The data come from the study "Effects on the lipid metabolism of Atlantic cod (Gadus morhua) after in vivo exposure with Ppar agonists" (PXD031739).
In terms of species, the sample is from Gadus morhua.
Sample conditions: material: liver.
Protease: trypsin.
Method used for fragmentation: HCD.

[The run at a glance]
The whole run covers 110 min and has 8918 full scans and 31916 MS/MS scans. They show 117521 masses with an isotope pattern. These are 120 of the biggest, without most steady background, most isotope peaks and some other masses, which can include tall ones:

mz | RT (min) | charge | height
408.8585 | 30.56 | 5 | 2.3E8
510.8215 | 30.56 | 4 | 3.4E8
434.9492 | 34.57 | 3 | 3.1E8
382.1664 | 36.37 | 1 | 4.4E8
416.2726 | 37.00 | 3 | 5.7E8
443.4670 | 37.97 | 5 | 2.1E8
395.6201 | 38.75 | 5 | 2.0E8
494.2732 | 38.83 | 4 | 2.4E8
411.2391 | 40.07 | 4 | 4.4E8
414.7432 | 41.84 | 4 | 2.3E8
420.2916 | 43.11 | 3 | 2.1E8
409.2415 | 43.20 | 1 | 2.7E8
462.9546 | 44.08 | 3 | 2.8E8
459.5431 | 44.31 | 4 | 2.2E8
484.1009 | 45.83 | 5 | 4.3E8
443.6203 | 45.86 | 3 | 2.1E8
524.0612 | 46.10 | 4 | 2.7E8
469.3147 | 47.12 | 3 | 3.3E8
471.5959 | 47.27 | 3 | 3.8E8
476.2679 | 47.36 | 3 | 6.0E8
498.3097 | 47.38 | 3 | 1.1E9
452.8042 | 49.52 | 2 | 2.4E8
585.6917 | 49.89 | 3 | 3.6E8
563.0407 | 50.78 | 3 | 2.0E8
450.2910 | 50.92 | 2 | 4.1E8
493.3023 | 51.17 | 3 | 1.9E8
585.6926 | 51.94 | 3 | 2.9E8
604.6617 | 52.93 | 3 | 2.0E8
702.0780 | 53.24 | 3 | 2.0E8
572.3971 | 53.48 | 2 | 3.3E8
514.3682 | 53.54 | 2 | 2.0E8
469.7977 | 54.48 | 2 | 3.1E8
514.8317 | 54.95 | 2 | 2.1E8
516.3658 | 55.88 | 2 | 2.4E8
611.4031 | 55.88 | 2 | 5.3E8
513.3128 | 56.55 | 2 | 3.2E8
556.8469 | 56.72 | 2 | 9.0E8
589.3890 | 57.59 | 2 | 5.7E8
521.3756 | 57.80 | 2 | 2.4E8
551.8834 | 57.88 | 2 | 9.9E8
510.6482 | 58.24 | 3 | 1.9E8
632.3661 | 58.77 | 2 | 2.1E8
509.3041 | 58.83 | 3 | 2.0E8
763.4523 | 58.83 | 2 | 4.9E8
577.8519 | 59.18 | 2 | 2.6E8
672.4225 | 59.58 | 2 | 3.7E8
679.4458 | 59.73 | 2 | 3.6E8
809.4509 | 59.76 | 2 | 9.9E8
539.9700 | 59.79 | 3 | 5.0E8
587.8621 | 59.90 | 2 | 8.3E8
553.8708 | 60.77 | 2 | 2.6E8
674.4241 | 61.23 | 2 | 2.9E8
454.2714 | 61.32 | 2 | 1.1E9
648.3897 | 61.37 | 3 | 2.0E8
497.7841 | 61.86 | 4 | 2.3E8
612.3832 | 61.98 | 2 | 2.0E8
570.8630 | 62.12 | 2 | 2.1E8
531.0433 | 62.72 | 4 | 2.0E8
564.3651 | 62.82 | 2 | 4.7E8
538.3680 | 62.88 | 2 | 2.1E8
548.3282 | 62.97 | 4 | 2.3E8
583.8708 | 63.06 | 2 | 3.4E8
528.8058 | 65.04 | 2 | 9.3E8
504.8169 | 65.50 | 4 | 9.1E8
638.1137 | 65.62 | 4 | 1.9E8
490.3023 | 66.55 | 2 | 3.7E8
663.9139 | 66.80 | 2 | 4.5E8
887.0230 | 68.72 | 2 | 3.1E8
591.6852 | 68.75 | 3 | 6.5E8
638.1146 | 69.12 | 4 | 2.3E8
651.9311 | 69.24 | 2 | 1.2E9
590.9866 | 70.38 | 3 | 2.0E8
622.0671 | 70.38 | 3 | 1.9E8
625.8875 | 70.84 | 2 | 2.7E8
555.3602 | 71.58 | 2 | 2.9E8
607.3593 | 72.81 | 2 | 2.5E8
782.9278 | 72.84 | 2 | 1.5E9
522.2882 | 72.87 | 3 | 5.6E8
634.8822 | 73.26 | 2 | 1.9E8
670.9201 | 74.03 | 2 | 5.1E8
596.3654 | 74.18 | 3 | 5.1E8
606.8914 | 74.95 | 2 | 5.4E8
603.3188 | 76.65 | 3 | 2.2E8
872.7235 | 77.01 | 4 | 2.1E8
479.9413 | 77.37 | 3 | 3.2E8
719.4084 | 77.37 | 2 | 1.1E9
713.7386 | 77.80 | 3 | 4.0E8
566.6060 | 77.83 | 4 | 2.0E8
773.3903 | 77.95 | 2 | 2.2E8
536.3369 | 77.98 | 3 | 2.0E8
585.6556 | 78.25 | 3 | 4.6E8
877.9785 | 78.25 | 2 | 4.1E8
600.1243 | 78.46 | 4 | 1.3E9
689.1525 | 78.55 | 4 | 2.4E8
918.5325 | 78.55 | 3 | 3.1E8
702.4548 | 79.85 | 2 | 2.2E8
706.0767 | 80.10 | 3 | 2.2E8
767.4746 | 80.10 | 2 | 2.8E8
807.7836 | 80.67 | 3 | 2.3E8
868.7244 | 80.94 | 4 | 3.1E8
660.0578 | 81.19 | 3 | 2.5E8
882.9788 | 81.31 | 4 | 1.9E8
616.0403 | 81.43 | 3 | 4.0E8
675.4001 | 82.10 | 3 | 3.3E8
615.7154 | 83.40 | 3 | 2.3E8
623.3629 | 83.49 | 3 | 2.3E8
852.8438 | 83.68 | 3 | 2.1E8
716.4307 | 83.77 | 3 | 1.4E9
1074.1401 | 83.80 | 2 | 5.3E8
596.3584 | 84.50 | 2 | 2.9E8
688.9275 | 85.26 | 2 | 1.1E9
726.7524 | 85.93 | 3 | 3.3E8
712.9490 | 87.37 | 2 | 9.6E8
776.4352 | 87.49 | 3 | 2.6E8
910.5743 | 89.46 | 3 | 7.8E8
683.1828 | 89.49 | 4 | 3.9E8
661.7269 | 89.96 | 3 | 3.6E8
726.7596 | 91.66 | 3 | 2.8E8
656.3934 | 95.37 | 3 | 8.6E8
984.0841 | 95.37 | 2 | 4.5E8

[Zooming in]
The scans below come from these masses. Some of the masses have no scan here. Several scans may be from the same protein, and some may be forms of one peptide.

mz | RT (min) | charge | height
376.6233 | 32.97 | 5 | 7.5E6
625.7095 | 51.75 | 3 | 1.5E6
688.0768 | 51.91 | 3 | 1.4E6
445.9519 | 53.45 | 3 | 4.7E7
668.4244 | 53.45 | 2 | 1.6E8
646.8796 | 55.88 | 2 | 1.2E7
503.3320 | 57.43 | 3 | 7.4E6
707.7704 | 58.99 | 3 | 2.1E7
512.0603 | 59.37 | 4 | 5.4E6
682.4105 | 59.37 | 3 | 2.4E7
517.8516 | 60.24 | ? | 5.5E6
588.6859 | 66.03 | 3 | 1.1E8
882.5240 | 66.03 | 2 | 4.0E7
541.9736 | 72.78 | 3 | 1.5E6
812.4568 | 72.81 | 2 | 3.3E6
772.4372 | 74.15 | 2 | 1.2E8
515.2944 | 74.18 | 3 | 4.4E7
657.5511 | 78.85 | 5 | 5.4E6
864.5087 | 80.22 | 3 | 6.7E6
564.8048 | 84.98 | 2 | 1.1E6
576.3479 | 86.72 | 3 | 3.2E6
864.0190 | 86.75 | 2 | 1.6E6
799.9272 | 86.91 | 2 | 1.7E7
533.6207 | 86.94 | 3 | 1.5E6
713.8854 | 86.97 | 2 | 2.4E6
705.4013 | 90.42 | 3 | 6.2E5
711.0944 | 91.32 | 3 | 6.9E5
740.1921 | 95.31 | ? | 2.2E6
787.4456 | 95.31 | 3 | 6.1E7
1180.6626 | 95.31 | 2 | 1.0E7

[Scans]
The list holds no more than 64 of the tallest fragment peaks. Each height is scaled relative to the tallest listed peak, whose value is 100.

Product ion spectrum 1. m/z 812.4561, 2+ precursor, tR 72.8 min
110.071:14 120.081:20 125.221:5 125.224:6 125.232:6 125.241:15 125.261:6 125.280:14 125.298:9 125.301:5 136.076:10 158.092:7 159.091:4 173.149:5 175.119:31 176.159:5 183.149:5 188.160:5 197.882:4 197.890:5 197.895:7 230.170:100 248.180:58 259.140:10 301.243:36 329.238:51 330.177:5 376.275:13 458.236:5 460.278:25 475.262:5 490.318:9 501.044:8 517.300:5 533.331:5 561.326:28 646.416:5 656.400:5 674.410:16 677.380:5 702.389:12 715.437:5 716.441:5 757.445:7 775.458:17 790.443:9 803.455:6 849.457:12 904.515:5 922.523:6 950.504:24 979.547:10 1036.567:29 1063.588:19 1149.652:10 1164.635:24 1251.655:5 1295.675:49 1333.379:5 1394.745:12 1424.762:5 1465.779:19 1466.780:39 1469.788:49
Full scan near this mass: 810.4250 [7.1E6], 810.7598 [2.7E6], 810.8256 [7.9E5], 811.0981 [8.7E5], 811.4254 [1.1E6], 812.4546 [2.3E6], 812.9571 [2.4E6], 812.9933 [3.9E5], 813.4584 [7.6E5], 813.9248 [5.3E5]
Leading candidate: [+229.1629]-VMTLTFGGIQATR (99%)
From: Cellular retinoic acid-binding protein 1 (fabp7a, A0A8C5F734)
Fragment assignments:
175.119 y1
475.262 y4
702.389 y7
849.457 y8
950.504 y9
1063.588 y10
1164.635 y11
1295.675 y12
329.238 b1
460.278 b2
561.326 b3
674.410 b4
775.458 b5
922.523 b6
979.547 b7
1036.567 b8
1149.652 b9
158.092 y1-NH3
259.140 y2-NH3
330.177 y3-NH3
458.236 y4-NH3
656.400 b4-H2O
757.445 b5-H2O
904.515 b6-H2O
301.243 a1
533.331 a3
646.416 a4
803.455 parent-H2O 2+
120.081 imm. F
230.170 tag ion

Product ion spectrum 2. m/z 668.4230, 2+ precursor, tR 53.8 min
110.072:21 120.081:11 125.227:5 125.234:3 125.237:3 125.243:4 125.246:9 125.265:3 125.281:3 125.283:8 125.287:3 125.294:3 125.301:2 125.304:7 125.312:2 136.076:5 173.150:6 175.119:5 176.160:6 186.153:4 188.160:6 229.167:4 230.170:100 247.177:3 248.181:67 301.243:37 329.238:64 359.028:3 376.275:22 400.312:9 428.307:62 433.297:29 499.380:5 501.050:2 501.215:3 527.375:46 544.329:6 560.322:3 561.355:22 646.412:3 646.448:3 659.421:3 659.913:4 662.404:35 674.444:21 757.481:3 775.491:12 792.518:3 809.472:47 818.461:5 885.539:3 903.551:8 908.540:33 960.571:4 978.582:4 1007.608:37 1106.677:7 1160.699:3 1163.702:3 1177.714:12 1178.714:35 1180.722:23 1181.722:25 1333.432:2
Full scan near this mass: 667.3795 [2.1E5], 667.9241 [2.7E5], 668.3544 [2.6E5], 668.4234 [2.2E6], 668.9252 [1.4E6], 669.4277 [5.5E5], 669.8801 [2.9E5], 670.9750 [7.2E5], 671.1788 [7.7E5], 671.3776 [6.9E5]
Leading candidate: [+229.1629]-VVVFTQGK[+229.1629] (99%)
From: adenosine kinase (ADK, A0A8C5FRT5)
Fragment assignments:
376.275 y1
433.297 y2
561.355 y3
662.404 y4
809.472 y5
908.540 y6
1007.608 y7
329.238 b1
428.307 b2
527.375 b3
674.444 b4
775.491 b5
903.551 b6
960.571 b7
544.329 y3-NH3
757.481 b5-H2O
885.539 b6-H2O
301.243 a1
400.312 a2
499.380 a3
646.448 a4
659.421 parent-H2O 2+
659.913 parent-NH3 2+
120.081 imm. F
230.170 tag ion

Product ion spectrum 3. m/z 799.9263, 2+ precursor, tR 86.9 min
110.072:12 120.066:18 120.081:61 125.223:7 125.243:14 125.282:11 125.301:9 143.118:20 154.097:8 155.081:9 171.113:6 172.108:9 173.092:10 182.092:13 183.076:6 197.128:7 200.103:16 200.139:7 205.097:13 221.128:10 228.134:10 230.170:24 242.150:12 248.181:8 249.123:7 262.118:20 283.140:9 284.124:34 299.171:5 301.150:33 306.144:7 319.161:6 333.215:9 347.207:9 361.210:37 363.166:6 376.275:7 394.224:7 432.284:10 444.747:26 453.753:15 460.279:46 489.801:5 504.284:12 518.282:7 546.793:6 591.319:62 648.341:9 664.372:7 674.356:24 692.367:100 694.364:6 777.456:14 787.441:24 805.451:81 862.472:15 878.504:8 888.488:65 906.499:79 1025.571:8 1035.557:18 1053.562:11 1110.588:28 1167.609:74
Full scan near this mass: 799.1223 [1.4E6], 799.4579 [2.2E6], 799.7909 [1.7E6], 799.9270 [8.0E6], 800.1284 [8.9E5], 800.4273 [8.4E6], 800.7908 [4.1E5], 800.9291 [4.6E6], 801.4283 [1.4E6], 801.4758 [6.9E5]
Leading candidate: [+229.1629]-MVMTLTFGGIQAT (99%)
From: Cellular retinoic acid-binding protein 1 (fabp7a, A0A8C5F734)
Fragment assignments:
120.066 y1
319.161 y3
361.210 b1
460.279 b2
591.319 b3
692.367 b4
805.451 b5
906.499 b6
1053.562 b7
1110.588 b8
1167.609 b9
173.092 y2-H2O
301.150 y3-H2O
674.356 b4-H2O
787.441 b5-H2O
888.488 b6-H2O
1035.557 b7-H2O
333.215 a1
432.284 a2
664.372 a4
777.456 a5
878.504 a6
1025.571 a7
143.118 internal-GI-CO
171.113 internal-GI
172.108 internal-QA-CO
200.103 internal-QA
205.097 internal-FG
221.128 internal-TF-CO
228.134 internal-GGI
242.150 internal-IQ
249.123 internal-TF
262.118 internal-FGG
299.171 internal-GIQ
306.144 internal-TFG
363.166 internal-TFGG
120.081 imm. F
230.170 tag ion

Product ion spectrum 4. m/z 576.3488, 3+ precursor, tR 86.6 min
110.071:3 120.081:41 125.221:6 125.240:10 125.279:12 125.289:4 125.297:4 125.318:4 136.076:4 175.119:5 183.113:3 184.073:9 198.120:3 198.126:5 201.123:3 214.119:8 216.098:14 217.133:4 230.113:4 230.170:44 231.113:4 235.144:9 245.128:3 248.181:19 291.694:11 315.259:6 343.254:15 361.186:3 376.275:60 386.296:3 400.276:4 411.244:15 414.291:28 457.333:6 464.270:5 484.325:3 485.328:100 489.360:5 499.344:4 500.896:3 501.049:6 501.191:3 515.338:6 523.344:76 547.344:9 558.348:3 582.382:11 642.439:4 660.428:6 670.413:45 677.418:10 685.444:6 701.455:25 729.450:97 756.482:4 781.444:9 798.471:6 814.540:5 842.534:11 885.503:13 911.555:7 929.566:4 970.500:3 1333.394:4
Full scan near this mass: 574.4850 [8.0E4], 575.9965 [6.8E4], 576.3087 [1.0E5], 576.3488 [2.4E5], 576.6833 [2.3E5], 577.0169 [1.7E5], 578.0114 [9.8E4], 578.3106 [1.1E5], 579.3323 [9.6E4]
Leading candidate: [+229.1629]-LAAPFISQFFK[+229.1629] (99%)
From: adenosine kinase (ADK, A0A8C5FRT5)
Fragment assignments:
376.275 y1
523.344 y2
670.413 y3
798.471 y4
885.503 y5
343.254 b1
414.291 b2
485.328 b3
582.382 b4
729.450 b5
842.534 b6
929.566 b7
781.444 y4-NH3
911.555 b7-H2O
315.259 a1
386.296 a2
457.333 a3
701.455 a5
814.540 a6
183.113 internal-IS-H2O
201.123 internal-IS
216.098 internal-SQ
217.133 internal-PF-CO
245.128 internal-PF
120.081 imm. F
230.170 tag ion

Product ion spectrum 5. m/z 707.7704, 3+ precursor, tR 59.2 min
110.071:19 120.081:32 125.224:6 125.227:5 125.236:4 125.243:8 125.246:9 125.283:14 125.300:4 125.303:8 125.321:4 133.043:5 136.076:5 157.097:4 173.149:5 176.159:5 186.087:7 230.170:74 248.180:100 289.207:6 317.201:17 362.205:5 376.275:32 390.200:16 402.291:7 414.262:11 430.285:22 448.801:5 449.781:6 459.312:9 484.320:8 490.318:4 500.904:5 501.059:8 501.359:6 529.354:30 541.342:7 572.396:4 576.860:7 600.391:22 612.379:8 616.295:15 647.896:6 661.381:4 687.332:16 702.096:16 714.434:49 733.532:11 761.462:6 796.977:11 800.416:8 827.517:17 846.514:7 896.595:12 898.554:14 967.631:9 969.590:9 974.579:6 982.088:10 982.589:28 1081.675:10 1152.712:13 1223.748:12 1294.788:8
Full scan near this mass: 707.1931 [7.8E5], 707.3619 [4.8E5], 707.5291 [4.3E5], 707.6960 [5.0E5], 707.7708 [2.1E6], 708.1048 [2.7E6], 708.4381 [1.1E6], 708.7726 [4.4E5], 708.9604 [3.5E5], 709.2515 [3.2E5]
Leading candidate: [+229.1629]-SLVANLAAANAYK[+229.1629]K[+229.1629] (99%)
From: adenosine kinase (ADK, A0A8C5FRT5)
Fragment assignments:
376.275 y1
733.532 y2
896.595 y3
448.801 y3 2+
967.631 y4
484.320 y4 2+
1081.675 y5
541.342 y5 2+
1152.712 y6
576.860 y6 2+
1223.748 y7
612.379 y7 2+
1294.788 y8
647.896 y8 2+
761.462 y10 2+
796.977 y11 2+
846.514 y12 2+
317.201 b1
430.285 b2
529.354 b3
600.391 b4
714.434 b5
827.517 b6
898.554 b7
969.590 b8
289.207 a1
402.291 a2
501.359 a3
572.396 a4
702.096 parent-NH3 3+
186.087 internal-AN
136.076 imm. Y
230.170 tag ion

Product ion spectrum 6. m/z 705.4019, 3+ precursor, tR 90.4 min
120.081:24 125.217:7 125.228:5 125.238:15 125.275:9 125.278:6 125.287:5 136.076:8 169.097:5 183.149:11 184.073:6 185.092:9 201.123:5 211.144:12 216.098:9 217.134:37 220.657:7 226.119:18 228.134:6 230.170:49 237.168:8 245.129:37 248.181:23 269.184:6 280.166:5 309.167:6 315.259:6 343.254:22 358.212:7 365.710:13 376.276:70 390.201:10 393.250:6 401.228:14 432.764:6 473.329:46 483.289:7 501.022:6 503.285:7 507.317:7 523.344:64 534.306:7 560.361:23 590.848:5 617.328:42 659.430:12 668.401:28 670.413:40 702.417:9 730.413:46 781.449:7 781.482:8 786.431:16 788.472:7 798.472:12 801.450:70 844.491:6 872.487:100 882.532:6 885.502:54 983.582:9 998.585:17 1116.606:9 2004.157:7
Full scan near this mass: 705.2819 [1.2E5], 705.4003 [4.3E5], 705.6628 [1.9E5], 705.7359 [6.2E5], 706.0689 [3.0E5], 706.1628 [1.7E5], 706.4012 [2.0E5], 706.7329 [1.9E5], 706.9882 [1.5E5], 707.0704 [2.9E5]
Against scan 4, this peptide measures about 387.16 Da heavier. Recurring here: that scan's y1, y2, y3, y4 and y5. Shifted by that mass: that scan's b1 to 730.413 (b4 here), b2 to 801.450 (b5 here), b3 to 872.487 (b6 here), b5 to 1116.606 (b8 here).
Leading candidate: [+229.1629]-C[+57.0215]LNLAAPFISQFFK[+229.1629] (99%)
From: adenosine kinase (ADK, A0A8C5FRT5)
Fragment assignments:
376.276 y1
523.344 y2
670.413 y3
798.472 y4
885.502 y5
998.585 y6
390.201 b1
503.285 b2
617.328 b3
730.413 b4
801.450 b5
872.487 b6
1116.606 b8
781.449 y4-NH3
702.417 a4
844.491 a6
169.097 internal-AP
201.123 internal-IS
216.098 internal-SQ
217.134 internal-PF-CO
228.134 internal-LN
245.129 internal-PF
358.212 internal-PFI
120.081 imm. F
230.170 tag ion

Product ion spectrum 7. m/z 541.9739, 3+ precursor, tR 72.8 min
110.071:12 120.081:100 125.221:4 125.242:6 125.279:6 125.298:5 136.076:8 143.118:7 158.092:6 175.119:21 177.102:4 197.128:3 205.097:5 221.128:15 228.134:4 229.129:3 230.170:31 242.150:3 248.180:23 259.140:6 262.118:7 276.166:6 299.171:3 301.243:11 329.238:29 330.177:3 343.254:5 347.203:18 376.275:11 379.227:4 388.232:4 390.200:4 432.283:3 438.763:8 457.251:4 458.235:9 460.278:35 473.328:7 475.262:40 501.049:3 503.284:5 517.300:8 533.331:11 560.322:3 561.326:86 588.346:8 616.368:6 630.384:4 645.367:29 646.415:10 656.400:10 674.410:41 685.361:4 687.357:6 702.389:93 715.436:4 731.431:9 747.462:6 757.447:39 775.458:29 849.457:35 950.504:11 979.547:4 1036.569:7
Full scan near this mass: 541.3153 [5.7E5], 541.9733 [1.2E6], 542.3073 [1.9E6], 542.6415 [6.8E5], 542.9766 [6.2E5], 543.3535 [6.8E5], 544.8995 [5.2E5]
Same neutral mass as scan 1, in a different charge state and at about the same time. Shared peaks include that scan's b5, b7, b8, y1, y4, y7, y8 and y9.
Leading candidate: [+229.1629]-VMTLTFGGIQATR (99%)
From: Cellular retinoic acid-binding protein 1 (fabp7a, A0A8C5F734)
Fragment assignments:
175.119 y1
276.166 y2
347.203 y3
475.262 y4
588.346 y5
645.367 y6
702.389 y7
849.457 y8
950.504 y9
329.238 b1
460.278 b2
561.326 b3
674.410 b4
775.458 b5
979.547 b7
1036.569 b8
158.092 y1-NH3
259.140 y2-NH3
330.177 y3-NH3
457.251 y4-H2O
458.235 y4-NH3
229.129 y4-H2O 2+
685.361 y7-NH3
656.400 b4-H2O
757.447 b5-H2O
301.243 a1
432.283 a2
533.331 a3
646.415 a4
747.462 a5
177.102 internal-FG-CO
205.097 internal-FG
228.134 internal-GGI
242.150 internal-IQ
262.118 internal-FGG
299.171 internal-GIQ
120.081 imm. F
230.170 tag ion

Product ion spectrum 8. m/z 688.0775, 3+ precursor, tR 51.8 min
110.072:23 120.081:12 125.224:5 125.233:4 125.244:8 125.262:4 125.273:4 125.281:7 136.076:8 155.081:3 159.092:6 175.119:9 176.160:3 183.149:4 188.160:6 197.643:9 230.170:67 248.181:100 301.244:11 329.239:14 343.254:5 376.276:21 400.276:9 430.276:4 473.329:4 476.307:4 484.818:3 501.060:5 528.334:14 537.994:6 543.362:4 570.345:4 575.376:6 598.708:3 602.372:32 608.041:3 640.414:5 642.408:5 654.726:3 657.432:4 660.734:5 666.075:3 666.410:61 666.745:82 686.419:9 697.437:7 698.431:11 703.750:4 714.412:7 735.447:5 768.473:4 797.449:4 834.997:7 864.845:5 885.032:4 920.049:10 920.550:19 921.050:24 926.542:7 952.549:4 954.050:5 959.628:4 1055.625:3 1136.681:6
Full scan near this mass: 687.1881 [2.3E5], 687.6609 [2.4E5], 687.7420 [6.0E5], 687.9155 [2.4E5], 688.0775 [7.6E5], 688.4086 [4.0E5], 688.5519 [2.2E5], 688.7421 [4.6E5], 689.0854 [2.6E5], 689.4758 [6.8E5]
Leading candidate: [+229.1629]-VAQWM[+15.9949]IQK[+229.1629]PEK[+229.1629] at M+1 (99%)
From: adenosine kinase (ADK, A0A8C5FRT5)
Fragment assignments:
376.276 y1
602.372 y3
959.628 y4
329.239 b1
400.276 b2
528.334 b3
714.412 b4
797.449 b5-CH4SO
301.244 a1
686.419 a4
666.410 parent-CH4SO 3+
159.092 imm. W
230.170 tag ion
666.745 parent-CH4SO 3+ M+1

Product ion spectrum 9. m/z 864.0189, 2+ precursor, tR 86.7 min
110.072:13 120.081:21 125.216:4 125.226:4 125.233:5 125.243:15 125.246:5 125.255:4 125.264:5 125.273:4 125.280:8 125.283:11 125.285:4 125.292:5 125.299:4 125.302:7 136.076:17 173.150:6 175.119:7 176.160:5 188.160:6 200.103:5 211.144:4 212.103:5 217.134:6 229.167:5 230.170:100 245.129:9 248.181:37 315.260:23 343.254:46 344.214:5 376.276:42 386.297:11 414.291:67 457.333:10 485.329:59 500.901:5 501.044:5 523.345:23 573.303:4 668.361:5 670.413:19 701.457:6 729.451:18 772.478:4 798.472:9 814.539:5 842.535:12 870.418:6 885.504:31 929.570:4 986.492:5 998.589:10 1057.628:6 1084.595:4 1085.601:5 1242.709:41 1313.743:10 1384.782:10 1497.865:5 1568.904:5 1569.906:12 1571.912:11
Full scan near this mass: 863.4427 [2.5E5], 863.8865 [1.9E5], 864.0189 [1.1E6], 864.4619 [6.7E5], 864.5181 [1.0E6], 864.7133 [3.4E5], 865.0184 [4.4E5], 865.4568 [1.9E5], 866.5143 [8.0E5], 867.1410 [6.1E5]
Same neutral mass as scan 4, in a different charge state and at about the same time. Shared peaks include scan 4's b5, b6, b7, y1, y2, y3, y4 and y5.
Leading candidate: [+229.1629]-LAAPFISQFFK[+229.1629] (99%)
From: adenosine kinase (ADK, A0A8C5FRT5)
Fragment assignments:
376.276 y1
523.345 y2
670.413 y3
798.472 y4
885.504 y5
998.589 y6
1242.709 y8
1313.743 y9
1384.782 y10
343.254 b1
414.291 b2
485.329 b3
729.451 b5
842.535 b6
929.570 b7
1057.628 b8
315.260 a1
386.297 a2
457.333 a3
701.457 a5
814.539 a6
217.134 internal-PF-CO
245.129 internal-PF
573.303 internal-PFISQ
120.081 imm. F
230.170 tag ion

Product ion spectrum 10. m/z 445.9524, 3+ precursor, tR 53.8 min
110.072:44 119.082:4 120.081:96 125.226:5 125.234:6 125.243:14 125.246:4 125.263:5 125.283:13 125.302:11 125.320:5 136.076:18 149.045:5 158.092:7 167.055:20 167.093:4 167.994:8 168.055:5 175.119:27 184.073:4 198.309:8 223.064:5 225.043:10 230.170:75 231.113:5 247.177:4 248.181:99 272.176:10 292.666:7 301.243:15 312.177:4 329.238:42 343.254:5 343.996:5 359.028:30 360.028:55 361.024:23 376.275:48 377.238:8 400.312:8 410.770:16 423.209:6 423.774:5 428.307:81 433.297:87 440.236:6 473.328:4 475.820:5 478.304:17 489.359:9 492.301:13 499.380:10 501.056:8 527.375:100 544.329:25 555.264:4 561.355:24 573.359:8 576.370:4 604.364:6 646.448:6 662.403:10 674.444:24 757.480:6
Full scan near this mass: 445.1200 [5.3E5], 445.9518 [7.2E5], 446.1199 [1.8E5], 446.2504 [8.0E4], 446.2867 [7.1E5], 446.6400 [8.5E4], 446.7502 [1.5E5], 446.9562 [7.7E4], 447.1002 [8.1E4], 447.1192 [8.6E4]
The same neutral mass as scan 2, in a different charge state and at about the same time. Recurring here: scan 2's b1, b2, b3, b4, y1, y2, y3 and y4.
Leading candidate: [+229.1629]-VVVFTQGK[+229.1629] (99%)
From: adenosine kinase (ADK, A0A8C5FRT5)
Fragment assignments:
376.275 y1
433.297 y2
561.355 y3
662.403 y4
329.238 b1
428.307 b2
527.375 b3
674.444 b4
544.329 y3-NH3
757.480 b5-H2O
301.243 a1
400.312 a2
499.380 a3
646.448 a4
120.081 imm. F
230.170 tag ion

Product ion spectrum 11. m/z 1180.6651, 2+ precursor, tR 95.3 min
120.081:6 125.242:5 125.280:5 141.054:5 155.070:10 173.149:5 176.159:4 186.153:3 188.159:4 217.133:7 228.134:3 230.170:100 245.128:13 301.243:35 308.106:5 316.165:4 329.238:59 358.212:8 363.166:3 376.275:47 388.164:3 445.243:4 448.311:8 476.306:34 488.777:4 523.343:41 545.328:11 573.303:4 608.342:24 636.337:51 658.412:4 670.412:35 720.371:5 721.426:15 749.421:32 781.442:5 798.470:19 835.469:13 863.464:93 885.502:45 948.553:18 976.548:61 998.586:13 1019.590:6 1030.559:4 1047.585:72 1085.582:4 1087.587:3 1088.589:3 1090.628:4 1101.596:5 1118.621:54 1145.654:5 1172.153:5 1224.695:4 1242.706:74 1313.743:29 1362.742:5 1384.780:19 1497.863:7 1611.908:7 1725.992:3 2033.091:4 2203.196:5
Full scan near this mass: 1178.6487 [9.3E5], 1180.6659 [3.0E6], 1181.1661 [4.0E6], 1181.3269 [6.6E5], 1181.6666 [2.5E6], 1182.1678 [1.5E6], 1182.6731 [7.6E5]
Against scan 6, this peptide measures about 246.13 Da heavier. The peaks in common include that scan's y1, y2, y3, y4, y5 and y6. Moved by the same mass: that scan's b1 to 636.337 (b3 here), b2 to 749.421 (b4 here), b3 to 863.464 (b5 here), b4 to 976.548 (b6 here), b5 to 1047.585 (b7 here).
Leading candidate: [+229.1629]-VFC[+57.0215]LNLAAPFISQFFK[+229.1629] (99%)
From: adenosine kinase (ADK, A0A8C5FRT5)
Fragment assignments:
376.275 y1
523.343 y2
670.412 y3
798.470 y4
885.502 y5
998.586 y6
1145.654 y7
1242.706 y8
1313.743 y9
1384.780 y10
1497.863 y11
1611.908 y12
329.238 b1
476.306 b2
636.337 b3
749.421 b4
863.464 b5
976.548 b6
1047.585 b7
1118.621 b8
1362.742 b10
781.442 y4-NH3
1224.695 y8-H2O
1030.559 b7-NH3
1101.596 b8-NH3
301.243 a1
448.311 a2
608.342 a3
721.426 a4
835.469 a5
948.553 a6
1019.590 a7
1090.628 a8
1172.153 parent-NH3 2+
217.133 internal-PF-CO
228.134 internal-LN
245.128 internal-PF
308.106 internal-FC[+57.0215]
316.165 internal-APF
358.212 internal-PFI
363.166 internal-SQF
388.164 internal-C[+57.0215]LN
445.243 internal-PFIS
573.303 internal-PFISQ
720.371 internal-PFISQF
120.081 imm. F
230.170 tag ion

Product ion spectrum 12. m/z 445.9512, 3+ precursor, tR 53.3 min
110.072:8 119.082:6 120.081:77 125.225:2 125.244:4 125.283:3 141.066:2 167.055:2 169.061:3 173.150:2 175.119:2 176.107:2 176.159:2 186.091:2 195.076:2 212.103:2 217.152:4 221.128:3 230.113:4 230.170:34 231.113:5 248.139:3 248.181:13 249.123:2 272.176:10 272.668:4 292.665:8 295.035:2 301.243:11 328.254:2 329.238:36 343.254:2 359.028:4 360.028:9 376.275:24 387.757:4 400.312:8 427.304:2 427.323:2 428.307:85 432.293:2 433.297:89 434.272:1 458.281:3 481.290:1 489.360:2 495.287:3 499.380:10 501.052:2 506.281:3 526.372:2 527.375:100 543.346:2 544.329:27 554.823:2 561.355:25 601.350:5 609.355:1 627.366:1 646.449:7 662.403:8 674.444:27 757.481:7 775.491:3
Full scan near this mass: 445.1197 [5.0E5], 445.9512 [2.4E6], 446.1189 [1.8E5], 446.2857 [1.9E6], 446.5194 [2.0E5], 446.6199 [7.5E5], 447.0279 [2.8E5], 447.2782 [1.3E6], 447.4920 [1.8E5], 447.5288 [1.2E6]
The same neutral mass as scan 2, in a different charge state and at about the same time. Recurring here: scan 2's b2, b3, b4, b5, y1, y2, y3 and y4.
Leading candidate: [+229.1629]-VVVFTQGK[+229.1629] (99%)
From: adenosine kinase (ADK, A0A8C5FRT5)
Fragment assignments:
376.275 y1
433.297 y2
217.152 y2 2+
561.355 y3
662.403 y4
329.238 b1
428.307 b2
527.375 b3
674.444 b4
775.491 b5
543.346 y3-H2O
544.329 y3-NH3
272.668 y3-NH3 2+
757.481 b5-H2O
301.243 a1
400.312 a2
499.380 a3
646.449 a4
212.103 internal-TQ-H2O
221.128 internal-FT-CO
230.113 internal-TQ
231.113 internal-FT-H2O
249.123 internal-FT
120.081 imm. F
230.170 tag ion

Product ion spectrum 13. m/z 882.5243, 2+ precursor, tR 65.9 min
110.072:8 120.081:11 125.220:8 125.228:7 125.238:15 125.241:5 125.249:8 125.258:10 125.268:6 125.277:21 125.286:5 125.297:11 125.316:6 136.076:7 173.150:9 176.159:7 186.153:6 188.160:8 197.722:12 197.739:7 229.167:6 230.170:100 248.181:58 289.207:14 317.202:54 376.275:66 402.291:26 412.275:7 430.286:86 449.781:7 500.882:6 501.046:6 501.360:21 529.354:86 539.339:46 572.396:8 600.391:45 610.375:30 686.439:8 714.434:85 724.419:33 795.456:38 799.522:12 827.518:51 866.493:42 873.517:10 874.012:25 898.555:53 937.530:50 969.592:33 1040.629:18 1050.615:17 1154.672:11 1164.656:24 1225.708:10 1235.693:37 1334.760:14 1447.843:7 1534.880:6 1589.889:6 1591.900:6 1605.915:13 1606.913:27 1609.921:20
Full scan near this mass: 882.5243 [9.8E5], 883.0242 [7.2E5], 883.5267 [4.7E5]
Compared with scan 5, this peptide measures about 357.26 Da lighter. The peaks in common include scan 5's b2, b3, b4, b5, b6, b7, b8 and y1. Moved by the same mass: that scan's y3 to 539.339 (y2 here), y4 to 610.375 (y3 here), y5 to 724.419 (y4 here), y6 to 795.456 (y5 here), y7 to 866.493 (y6 here).
Leading candidate: [+229.1629]-SLVANLAAANAYK[+229.1629] (99%)
From: adenosine kinase (ADK, A0A8C5FRT5)
Fragment assignments:
376.275 y1
539.339 y2
610.375 y3
724.419 y4
795.456 y5
866.493 y6
937.530 y7
1050.615 y8
1164.656 y9
1235.693 y10
1334.760 y11
1447.843 y12
317.202 b1
430.286 b2
529.354 b3
600.391 b4
714.434 b5
827.518 b6
898.555 b7
969.592 b8
1040.629 b9
1154.672 b10
1225.708 b11
412.275 b2-H2O
289.207 a1
402.291 a2
501.360 a3
572.396 a4
686.439 a5
799.522 a6
873.517 parent-H2O 2+
874.012 parent-NH3 2+
136.076 imm. Y
230.170 tag ion

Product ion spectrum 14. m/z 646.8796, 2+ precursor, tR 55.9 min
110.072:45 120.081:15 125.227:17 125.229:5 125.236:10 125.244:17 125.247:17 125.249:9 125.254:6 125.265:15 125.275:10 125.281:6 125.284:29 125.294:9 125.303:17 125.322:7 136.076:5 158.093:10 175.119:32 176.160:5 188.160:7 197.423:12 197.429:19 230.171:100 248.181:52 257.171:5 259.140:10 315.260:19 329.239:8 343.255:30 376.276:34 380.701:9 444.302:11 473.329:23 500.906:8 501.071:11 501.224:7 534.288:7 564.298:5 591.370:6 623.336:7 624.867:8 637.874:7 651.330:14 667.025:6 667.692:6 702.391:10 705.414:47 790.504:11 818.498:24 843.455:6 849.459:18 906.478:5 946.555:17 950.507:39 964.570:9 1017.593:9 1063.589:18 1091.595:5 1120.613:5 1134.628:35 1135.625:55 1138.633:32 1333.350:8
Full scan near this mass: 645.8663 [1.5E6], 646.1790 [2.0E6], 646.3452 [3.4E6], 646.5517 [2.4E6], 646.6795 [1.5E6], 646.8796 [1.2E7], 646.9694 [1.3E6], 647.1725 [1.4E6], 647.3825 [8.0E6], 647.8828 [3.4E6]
Against scan 1, this peptide measures about 331.15 Da lighter. The peaks in common include scan 1's y1, y7, y8 and y9. Shifted by that mass: scan 1's b4 to 343.255 (b1 here), b5 to 444.302 (b2 here), b6 to 591.370 (b3 here), b8 to 705.414 (b5 here), b9 to 818.498 (b6 here).
Leading candidate: [+229.1629]-LTFGGIQATR (99%)
From: Cellular retinoic acid-binding protein 1 (fabp7a, A0A8C5F734)
Fragment assignments:
175.119 y1
702.391 y7
849.459 y8
950.507 y9
343.255 b1
444.302 b2
591.370 b3
705.414 b5
818.498 b6
946.555 b7
1017.593 b8
158.093 y1-NH3
259.140 y2-NH3
315.260 a1
790.504 a6
637.874 parent-H2O 2+
120.081 imm. F
230.171 tag ion

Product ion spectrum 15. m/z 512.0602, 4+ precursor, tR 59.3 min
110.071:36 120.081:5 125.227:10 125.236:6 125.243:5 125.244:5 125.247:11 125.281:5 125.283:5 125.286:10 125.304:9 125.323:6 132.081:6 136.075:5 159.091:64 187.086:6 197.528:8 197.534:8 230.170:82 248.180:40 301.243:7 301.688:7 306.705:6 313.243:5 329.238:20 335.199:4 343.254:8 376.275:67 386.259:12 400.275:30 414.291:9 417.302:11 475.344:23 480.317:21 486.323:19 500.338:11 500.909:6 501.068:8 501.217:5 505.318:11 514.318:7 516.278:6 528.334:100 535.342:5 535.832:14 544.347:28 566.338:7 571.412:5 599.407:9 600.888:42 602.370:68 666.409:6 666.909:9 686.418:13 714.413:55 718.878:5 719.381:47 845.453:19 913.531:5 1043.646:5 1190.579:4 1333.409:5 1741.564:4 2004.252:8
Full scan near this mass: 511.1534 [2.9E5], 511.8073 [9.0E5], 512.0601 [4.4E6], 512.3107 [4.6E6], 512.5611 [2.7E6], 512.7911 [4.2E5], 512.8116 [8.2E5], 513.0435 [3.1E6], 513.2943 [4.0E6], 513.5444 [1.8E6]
Leading candidate: [+229.1629]-VAQWMIQK[+229.1629]PEK[+229.1629] (99%)
From: adenosine kinase (ADK, A0A8C5FRT5)
Fragment assignments:
376.275 y1
505.318 y2
602.370 y3
301.688 y3 2+
480.317 y4 2+
544.347 y5 2+
600.888 y6 2+
666.409 y7 2+
329.238 b1
400.275 b2
528.334 b3
714.413 b4
845.453 b5
535.342 y5-H2O 2+
535.832 y5-NH3 2+
301.243 a1
500.338 a3
686.418 a4
486.323 internal-QK[+229.1629]
599.407 internal-IQK[+229.1629]
159.091 imm. W
230.170 tag ion
666.909 y7 2+ M+1

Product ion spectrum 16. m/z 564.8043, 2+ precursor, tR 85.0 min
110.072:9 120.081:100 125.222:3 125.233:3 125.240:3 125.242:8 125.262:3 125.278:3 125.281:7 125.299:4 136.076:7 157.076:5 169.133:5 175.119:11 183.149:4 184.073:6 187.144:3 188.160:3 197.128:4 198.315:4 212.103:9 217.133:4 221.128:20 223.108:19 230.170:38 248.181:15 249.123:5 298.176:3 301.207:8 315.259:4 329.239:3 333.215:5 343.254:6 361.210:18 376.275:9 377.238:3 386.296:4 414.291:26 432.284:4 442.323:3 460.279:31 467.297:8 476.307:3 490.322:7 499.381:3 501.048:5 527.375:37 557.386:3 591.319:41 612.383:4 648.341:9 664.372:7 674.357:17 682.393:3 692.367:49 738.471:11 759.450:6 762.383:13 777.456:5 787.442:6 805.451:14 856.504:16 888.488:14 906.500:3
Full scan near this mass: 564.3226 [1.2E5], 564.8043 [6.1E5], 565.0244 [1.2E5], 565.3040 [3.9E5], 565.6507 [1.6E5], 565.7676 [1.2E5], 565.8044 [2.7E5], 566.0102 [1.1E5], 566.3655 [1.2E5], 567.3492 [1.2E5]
Against scan 3, this peptide measures about 470.24 Da lighter. The peaks in common include that scan's b1, b2, b3, b4, b5 and b6.
Leading candidate: [+229.1629]-MVMTLTFG (99%)
From: Cellular retinoic acid-binding protein 1 (fabp7a, A0A8C5F734)
Fragment assignments:
223.108 y2
361.210 b1
460.279 b2
591.319 b3
692.367 b4
805.451 b5
906.500 b6
674.357 b4-H2O
787.442 b5-H2O
888.488 b6-H2O
333.215 a1
432.284 a2
664.372 a4
777.456 a5
221.128 internal-TF-CO
249.123 internal-TF
120.081 imm. F
230.170 tag ion

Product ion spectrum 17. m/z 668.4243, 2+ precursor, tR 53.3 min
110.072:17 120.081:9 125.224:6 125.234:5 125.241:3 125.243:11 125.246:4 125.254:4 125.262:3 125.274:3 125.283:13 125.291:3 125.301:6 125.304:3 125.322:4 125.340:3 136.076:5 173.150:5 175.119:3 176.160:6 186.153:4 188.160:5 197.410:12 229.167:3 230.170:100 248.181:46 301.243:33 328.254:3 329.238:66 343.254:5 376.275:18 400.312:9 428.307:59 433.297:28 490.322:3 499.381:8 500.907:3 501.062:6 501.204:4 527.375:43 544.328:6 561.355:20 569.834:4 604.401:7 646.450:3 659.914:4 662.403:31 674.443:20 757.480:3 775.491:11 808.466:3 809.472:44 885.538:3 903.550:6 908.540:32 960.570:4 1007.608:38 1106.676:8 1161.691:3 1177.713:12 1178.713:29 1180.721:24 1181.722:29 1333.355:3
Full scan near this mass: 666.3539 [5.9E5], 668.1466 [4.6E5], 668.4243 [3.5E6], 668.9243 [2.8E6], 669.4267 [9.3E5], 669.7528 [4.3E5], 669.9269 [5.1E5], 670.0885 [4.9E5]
The same neutral mass as scan 10, at another charge. Shared peaks include that scan's b1, b2, b3, b4, y1, y2, y3 and y4.
Leading candidate: [+229.1629]-VVVFTQGK[+229.1629] (99%)
From: adenosine kinase (ADK, A0A8C5FRT5)
Fragment assignments:
376.275 y1
433.297 y2
561.355 y3
662.403 y4
809.472 y5
908.540 y6
1007.608 y7
329.238 b1
428.307 b2
527.375 b3
674.443 b4
775.491 b5
903.550 b6
960.570 b7
544.328 y3-NH3
757.480 b5-H2O
885.538 b6-H2O
301.243 a1
400.312 a2
499.381 a3
646.450 a4
659.914 parent-NH3 2+
120.081 imm. F
230.170 tag ion

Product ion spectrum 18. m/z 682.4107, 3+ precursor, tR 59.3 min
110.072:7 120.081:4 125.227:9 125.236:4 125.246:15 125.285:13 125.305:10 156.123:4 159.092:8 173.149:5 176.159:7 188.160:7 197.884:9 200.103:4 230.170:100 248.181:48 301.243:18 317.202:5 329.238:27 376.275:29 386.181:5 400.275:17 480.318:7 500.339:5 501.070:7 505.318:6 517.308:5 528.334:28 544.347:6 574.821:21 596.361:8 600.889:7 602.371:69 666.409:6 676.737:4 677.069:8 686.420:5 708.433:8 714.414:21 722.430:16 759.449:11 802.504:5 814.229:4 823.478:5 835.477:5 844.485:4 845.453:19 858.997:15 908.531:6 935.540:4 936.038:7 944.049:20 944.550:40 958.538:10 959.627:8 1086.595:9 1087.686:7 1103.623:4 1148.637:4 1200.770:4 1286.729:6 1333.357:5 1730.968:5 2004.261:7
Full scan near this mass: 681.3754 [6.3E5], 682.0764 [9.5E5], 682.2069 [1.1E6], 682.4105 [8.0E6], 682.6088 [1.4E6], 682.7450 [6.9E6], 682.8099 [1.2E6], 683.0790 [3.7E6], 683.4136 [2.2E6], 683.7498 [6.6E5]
Same neutral mass as scan 15, at another charge and at about the same time. Recurring here: scan 15's b5, y1, y2, y3, y4 2+, y5 2+, y6 2+ and y7 2+.
Leading candidate: [+229.1629]-VAQWMIQK[+229.1629]PEK[+229.1629] (99%)
From: adenosine kinase (ADK, A0A8C5FRT5)
Fragment assignments:
376.275 y1
505.318 y2
602.371 y3
959.627 y4
480.318 y4 2+
1087.686 y5
544.347 y5 2+
1200.770 y6
600.889 y6 2+
666.409 y7 2+
759.449 y8 2+
823.478 y9 2+
858.997 y10 2+
329.238 b1
400.275 b2
528.334 b3
714.414 b4
845.453 b5
958.538 b6
1086.595 b7
722.430 b8 2+
835.477 b10 2+
301.243 a1
500.339 a3
686.420 a4
676.737 parent-NH3 3+
200.103 internal-AQ
386.181 internal-AQW
159.092 imm. W
230.170 tag ion
677.069 parent-NH3 3+ M+1

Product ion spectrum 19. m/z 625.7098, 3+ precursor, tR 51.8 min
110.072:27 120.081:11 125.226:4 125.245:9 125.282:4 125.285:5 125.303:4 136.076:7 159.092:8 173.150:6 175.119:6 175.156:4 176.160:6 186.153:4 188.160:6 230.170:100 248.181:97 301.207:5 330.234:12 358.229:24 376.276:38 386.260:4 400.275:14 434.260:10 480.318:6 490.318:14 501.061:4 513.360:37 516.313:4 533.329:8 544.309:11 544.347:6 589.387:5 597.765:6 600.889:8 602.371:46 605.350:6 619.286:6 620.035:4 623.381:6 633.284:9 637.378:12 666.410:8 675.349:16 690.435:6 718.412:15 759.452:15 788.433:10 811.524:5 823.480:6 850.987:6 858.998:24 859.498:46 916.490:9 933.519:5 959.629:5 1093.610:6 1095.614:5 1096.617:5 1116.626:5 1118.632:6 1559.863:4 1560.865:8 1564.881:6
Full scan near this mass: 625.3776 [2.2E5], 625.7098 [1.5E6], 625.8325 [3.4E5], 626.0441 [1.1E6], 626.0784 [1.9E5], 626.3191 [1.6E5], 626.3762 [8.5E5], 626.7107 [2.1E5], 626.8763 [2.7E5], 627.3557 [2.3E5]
Against scan 18, this peptide measures about 170.10 Da lighter. Recurring here: scan 18's y1, y3, y4, y4 2+, y5 2+, y6 2+, y7 2+ and y8 2+. Moved by the same mass: that scan's b3 to 358.229 (b1 here), b4 to 544.309 (b2 here), b5 to 675.349 (b3 here), b6 to 788.433 (b4 here), b7 to 916.490 (b5 here).
Leading candidate: [+229.1629]-QWMIQK[+229.1629]PEK[+229.1629] (99%)
From: adenosine kinase (ADK, A0A8C5FRT5)
Fragment assignments:
376.276 y1
602.371 y3
959.629 y4
480.318 y4 2+
544.347 y5 2+
600.889 y6 2+
666.410 y7 2+
759.452 y8 2+
358.229 b1
544.309 b2
675.349 b3
788.433 b4
916.490 b5
637.378 b6 2+
330.234 a1
516.313 a2
620.035 parent-NH3 3+
159.092 imm. W
230.170 tag ion

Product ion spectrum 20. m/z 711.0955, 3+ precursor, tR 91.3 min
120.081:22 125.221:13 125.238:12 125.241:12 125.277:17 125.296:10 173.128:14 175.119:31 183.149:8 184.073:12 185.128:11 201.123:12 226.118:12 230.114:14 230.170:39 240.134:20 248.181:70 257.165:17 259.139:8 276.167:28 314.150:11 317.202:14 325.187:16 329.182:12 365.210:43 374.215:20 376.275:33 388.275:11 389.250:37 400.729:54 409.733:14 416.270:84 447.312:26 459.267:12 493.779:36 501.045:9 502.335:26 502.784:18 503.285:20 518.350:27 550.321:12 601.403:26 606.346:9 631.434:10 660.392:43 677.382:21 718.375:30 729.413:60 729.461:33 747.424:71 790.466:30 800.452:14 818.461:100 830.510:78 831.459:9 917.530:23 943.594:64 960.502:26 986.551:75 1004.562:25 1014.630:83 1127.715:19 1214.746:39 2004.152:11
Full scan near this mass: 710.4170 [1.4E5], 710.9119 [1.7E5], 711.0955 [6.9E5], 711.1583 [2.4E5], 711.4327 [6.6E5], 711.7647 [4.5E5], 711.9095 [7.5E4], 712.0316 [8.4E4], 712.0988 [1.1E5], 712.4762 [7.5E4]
Leading candidate: [+229.1629]-SVPFSAVSIALTQVLITR (99%)
From: OCIA domain-containing protein 1 (ociad1, A0A8C4Z1V5)
Fragment assignments:
175.119 y1
276.167 y2
389.250 y3
502.335 y4
601.403 y5
729.461 y6
830.510 y7
943.594 y8
1014.630 y9
1127.715 y10
1214.746 y11
317.202 b1
416.270 b2
660.392 b4
747.424 b5
818.461 b6
917.530 b7
1004.562 b8
259.139 y2-NH3
729.413 b5-H2O
800.452 b6-H2O
986.551 b8-H2O
388.275 a2
790.466 a6
173.128 internal-SI-CO
185.128 internal-IA
201.123 internal-SI
230.114 internal-TQ
329.182 internal-TQV
120.081 imm. F
230.170 tag ion

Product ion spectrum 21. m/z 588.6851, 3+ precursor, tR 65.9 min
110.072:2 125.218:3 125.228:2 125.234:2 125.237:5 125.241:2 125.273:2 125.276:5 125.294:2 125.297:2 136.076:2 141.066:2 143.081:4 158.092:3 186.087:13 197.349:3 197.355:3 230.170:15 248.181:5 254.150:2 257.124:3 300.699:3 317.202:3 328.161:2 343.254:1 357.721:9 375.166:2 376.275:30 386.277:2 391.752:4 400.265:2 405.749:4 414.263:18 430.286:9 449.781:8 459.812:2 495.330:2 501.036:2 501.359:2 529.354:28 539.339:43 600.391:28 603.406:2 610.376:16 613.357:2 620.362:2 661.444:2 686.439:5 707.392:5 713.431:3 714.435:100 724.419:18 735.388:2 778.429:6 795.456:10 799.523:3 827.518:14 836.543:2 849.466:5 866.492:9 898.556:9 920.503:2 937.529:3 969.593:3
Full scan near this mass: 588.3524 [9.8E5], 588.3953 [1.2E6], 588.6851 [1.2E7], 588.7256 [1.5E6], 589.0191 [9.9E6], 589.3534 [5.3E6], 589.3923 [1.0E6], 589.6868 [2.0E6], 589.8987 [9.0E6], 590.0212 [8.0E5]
Same neutral mass as scan 13, at another charge and at about the same time. The peaks in common include that scan's b8, y1, y2, y3, y4, y5, y6 and y7.
Leading candidate: [+229.1629]-SLVANLAAANAYK[+229.1629] (99%)
From: adenosine kinase (ADK, A0A8C5FRT5)
Fragment assignments:
376.275 y1
539.339 y2
610.376 y3
724.419 y4
795.456 y5
866.492 y6
937.529 y7
317.202 b1
430.286 b2
529.354 b3
600.391 b4
714.435 b5
827.518 b6
898.556 b7
969.593 b8
707.392 y4-NH3
778.429 y5-NH3
849.466 y6-NH3
920.503 y7-NH3
501.359 a3
686.439 a5
799.523 a6
143.081 internal-AA
158.092 internal-AN-CO
186.087 internal-AN
257.124 internal-AAN
328.161 internal-AAAN
136.076 imm. Y
230.170 tag ion

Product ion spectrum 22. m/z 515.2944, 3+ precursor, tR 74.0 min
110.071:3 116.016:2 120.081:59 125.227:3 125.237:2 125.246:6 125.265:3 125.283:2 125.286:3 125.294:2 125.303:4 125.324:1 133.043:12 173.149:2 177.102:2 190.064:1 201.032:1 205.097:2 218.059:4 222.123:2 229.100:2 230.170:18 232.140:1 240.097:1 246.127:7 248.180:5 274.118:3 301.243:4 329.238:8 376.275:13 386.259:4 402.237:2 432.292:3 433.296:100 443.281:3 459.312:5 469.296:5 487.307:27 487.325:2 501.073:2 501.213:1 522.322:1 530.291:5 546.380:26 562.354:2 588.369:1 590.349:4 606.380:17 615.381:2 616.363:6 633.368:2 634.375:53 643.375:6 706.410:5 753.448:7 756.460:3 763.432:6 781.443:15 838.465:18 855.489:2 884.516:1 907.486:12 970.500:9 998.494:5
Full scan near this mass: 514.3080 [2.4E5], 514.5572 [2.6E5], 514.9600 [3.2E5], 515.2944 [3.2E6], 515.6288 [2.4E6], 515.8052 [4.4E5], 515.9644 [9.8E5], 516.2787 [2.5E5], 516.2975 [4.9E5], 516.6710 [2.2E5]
Leading candidate: [+229.1629]-VGTFFGC[+57.0215]IGK[+229.1629] (99%)
From: adenosine kinase (ADK, A0A8C5FRT5)
Fragment assignments:
376.275 y1
433.296 y2
546.380 y3
706.410 y4
763.432 y5
329.238 b1
386.259 b2
487.307 b3
634.375 b4
781.443 b5
838.465 b6
998.494 b7
469.296 b3-H2O
616.363 b4-H2O
301.243 a1
459.312 a3
606.380 a4
753.448 a5
970.500 a7
177.102 internal-FG-CO
190.064 internal-GC[+57.0215]-CO
205.097 internal-FG
218.059 internal-GC[+57.0215]
120.081 imm. F
133.043 imm. C(cam)
230.170 tag ion

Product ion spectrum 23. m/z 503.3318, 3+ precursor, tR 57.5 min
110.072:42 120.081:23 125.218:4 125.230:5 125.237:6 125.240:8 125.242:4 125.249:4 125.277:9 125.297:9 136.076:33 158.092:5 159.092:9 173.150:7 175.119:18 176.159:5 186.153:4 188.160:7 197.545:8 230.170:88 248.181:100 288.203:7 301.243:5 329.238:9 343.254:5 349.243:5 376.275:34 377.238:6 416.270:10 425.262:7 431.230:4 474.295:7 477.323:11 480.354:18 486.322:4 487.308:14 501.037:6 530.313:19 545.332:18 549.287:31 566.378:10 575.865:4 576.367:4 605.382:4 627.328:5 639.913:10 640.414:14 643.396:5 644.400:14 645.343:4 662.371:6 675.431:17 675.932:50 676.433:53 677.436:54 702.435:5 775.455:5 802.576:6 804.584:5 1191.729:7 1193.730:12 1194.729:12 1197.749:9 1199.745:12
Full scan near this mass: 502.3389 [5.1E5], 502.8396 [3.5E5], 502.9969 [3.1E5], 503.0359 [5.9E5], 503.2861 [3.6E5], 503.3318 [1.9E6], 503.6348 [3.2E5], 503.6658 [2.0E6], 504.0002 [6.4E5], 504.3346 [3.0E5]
Leading candidate: [+229.1629]-FGDILK[+229.1629]K[+229.1629] (55%); or [+229.1629]-FGDLLK[+229.1629]K[+229.1629] (35%)
From: adenosine kinase (ADK, A0A8C5FRT5)
Fragment assignments (best match):
376.275 y1
480.354 y4 2+
566.378 y6 2+
377.238 b1
549.287 b3
662.371 b4
775.455 b5
349.243 a1
120.081 imm. F
230.170 tag ion

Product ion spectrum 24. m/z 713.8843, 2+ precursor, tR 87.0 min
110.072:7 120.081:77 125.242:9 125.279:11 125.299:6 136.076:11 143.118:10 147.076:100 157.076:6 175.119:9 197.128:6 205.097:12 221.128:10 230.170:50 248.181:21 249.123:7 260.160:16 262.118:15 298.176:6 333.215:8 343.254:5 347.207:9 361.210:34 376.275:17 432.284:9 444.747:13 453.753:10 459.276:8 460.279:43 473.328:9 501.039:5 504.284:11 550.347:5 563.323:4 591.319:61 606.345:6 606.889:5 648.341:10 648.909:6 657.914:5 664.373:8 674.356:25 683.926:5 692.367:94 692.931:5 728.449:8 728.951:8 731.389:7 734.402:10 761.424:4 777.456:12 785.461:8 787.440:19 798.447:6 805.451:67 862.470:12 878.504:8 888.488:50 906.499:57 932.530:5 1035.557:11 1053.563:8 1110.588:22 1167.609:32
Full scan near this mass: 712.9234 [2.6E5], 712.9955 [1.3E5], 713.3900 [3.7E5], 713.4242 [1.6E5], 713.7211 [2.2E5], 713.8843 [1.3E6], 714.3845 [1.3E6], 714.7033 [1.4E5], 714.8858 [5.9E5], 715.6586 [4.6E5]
Relative to scan 3, the neutral mass is about 172.08 Da lighter. Shared peaks include that scan's b2, b3, b4, b5, b6, b7, b8 and b9. Shifted by that mass: scan 3's y3 to 147.076 (y1 here).
Leading candidate: [+229.1629]-MVMTLTFGGIQ (99%)
From: Cellular retinoic acid-binding protein 1 (fabp7a, A0A8C5F734)
Fragment assignments:
147.076 y1
260.160 y2
361.210 b1
460.279 b2
591.319 b3
692.367 b4
805.451 b5
906.499 b6
1053.563 b7
1110.588 b8
1167.609 b9
674.356 b4-H2O
787.440 b5-H2O
888.488 b6-H2O
1035.557 b7-H2O
333.215 a1
432.284 a2
563.323 a3
664.373 a4
777.456 a5
878.504 a6
205.097 internal-FG
221.128 internal-TF-CO
249.123 internal-TF
262.118 internal-FGG
120.081 imm. F
230.170 tag ion

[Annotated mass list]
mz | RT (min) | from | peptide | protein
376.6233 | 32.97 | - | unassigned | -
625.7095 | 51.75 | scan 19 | [+229.1629]-QWMIQK[+229.1629]PEK[+229.1629] | ADK
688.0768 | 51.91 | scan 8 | [+229.1629]-VAQWM[+15.9949]IQK[+229.1629]PEK[+229.1629] at M+1 | ADK
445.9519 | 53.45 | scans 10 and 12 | [+229.1629]-VVVFTQGK[+229.1629] | ADK
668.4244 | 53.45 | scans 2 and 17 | [+229.1629]-VVVFTQGK[+229.1629] | ADK
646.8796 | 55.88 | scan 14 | [+229.1629]-LTFGGIQATR | fabp7a
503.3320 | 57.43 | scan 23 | [+229.1629]-FGDILK[+229.1629]K[+229.1629] (I or L uncertain) | ADK
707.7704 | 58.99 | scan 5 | [+229.1629]-SLVANLAAANAYK[+229.1629]K[+229.1629] | ADK
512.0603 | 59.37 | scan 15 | [+229.1629]-VAQWMIQK[+229.1629]PEK[+229.1629] | ADK
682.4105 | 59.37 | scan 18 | [+229.1629]-VAQWMIQK[+229.1629]PEK[+229.1629] | ADK
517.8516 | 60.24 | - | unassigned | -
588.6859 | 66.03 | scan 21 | [+229.1629]-SLVANLAAANAYK[+229.1629] | ADK
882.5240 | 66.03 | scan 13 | [+229.1629]-SLVANLAAANAYK[+229.1629] | ADK
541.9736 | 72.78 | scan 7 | [+229.1629]-VMTLTFGGIQATR | fabp7a
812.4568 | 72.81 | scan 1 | [+229.1629]-VMTLTFGGIQATR | fabp7a
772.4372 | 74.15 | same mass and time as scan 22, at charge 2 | [+229.1629]-VGTFFGC[+57.0215]IGK[+229.1629] | ADK
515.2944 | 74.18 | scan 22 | [+229.1629]-VGTFFGC[+57.0215]IGK[+229.1629] | ADK
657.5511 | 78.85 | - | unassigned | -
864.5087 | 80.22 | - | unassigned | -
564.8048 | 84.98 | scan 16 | [+229.1629]-MVMTLTFG | fabp7a
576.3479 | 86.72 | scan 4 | [+229.1629]-LAAPFISQFFK[+229.1629] | ADK
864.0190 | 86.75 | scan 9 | [+229.1629]-LAAPFISQFFK[+229.1629] | ADK
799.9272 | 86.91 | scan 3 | [+229.1629]-MVMTLTFGGIQAT | fabp7a
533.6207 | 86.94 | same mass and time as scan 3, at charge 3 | [+229.1629]-MVMTLTFGGIQAT | fabp7a
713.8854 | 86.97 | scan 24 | [+229.1629]-MVMTLTFGGIQ | fabp7a
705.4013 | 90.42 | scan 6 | [+229.1629]-C[+57.0215]LNLAAPFISQFFK[+229.1629] | ADK
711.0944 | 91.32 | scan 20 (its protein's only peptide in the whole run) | [+229.1629]-SVPFSAVSIALTQVLITR | ociad1 (rests on one peptide)
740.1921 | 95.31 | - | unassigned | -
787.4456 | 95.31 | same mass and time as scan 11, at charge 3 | [+229.1629]-VFC[+57.0215]LNLAAPFISQFFK[+229.1629] | ADK
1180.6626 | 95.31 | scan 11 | [+229.1629]-VFC[+57.0215]LNLAAPFISQFFK[+229.1629] | ADK

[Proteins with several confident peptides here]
- Scans 1, 3, 7, 14, 16 and 24: 5 peptides of Cellular retinoic acid-binding protein 1 (fabp7a, A0A8C5F734). These scans cover residues 114-127 of its 132 residues.
- Scans 2, 4, 5, 6, 8, 9, 10, 11, 12, 13, 15, 17, 18, 19, 21, 22 and 23: 10 peptides of adenosine kinase (ADK, A0A8C5FRT5). These scans cover residues 107-127, 130-136, 168-181, 227-242 and 296-303 of its 569 residues.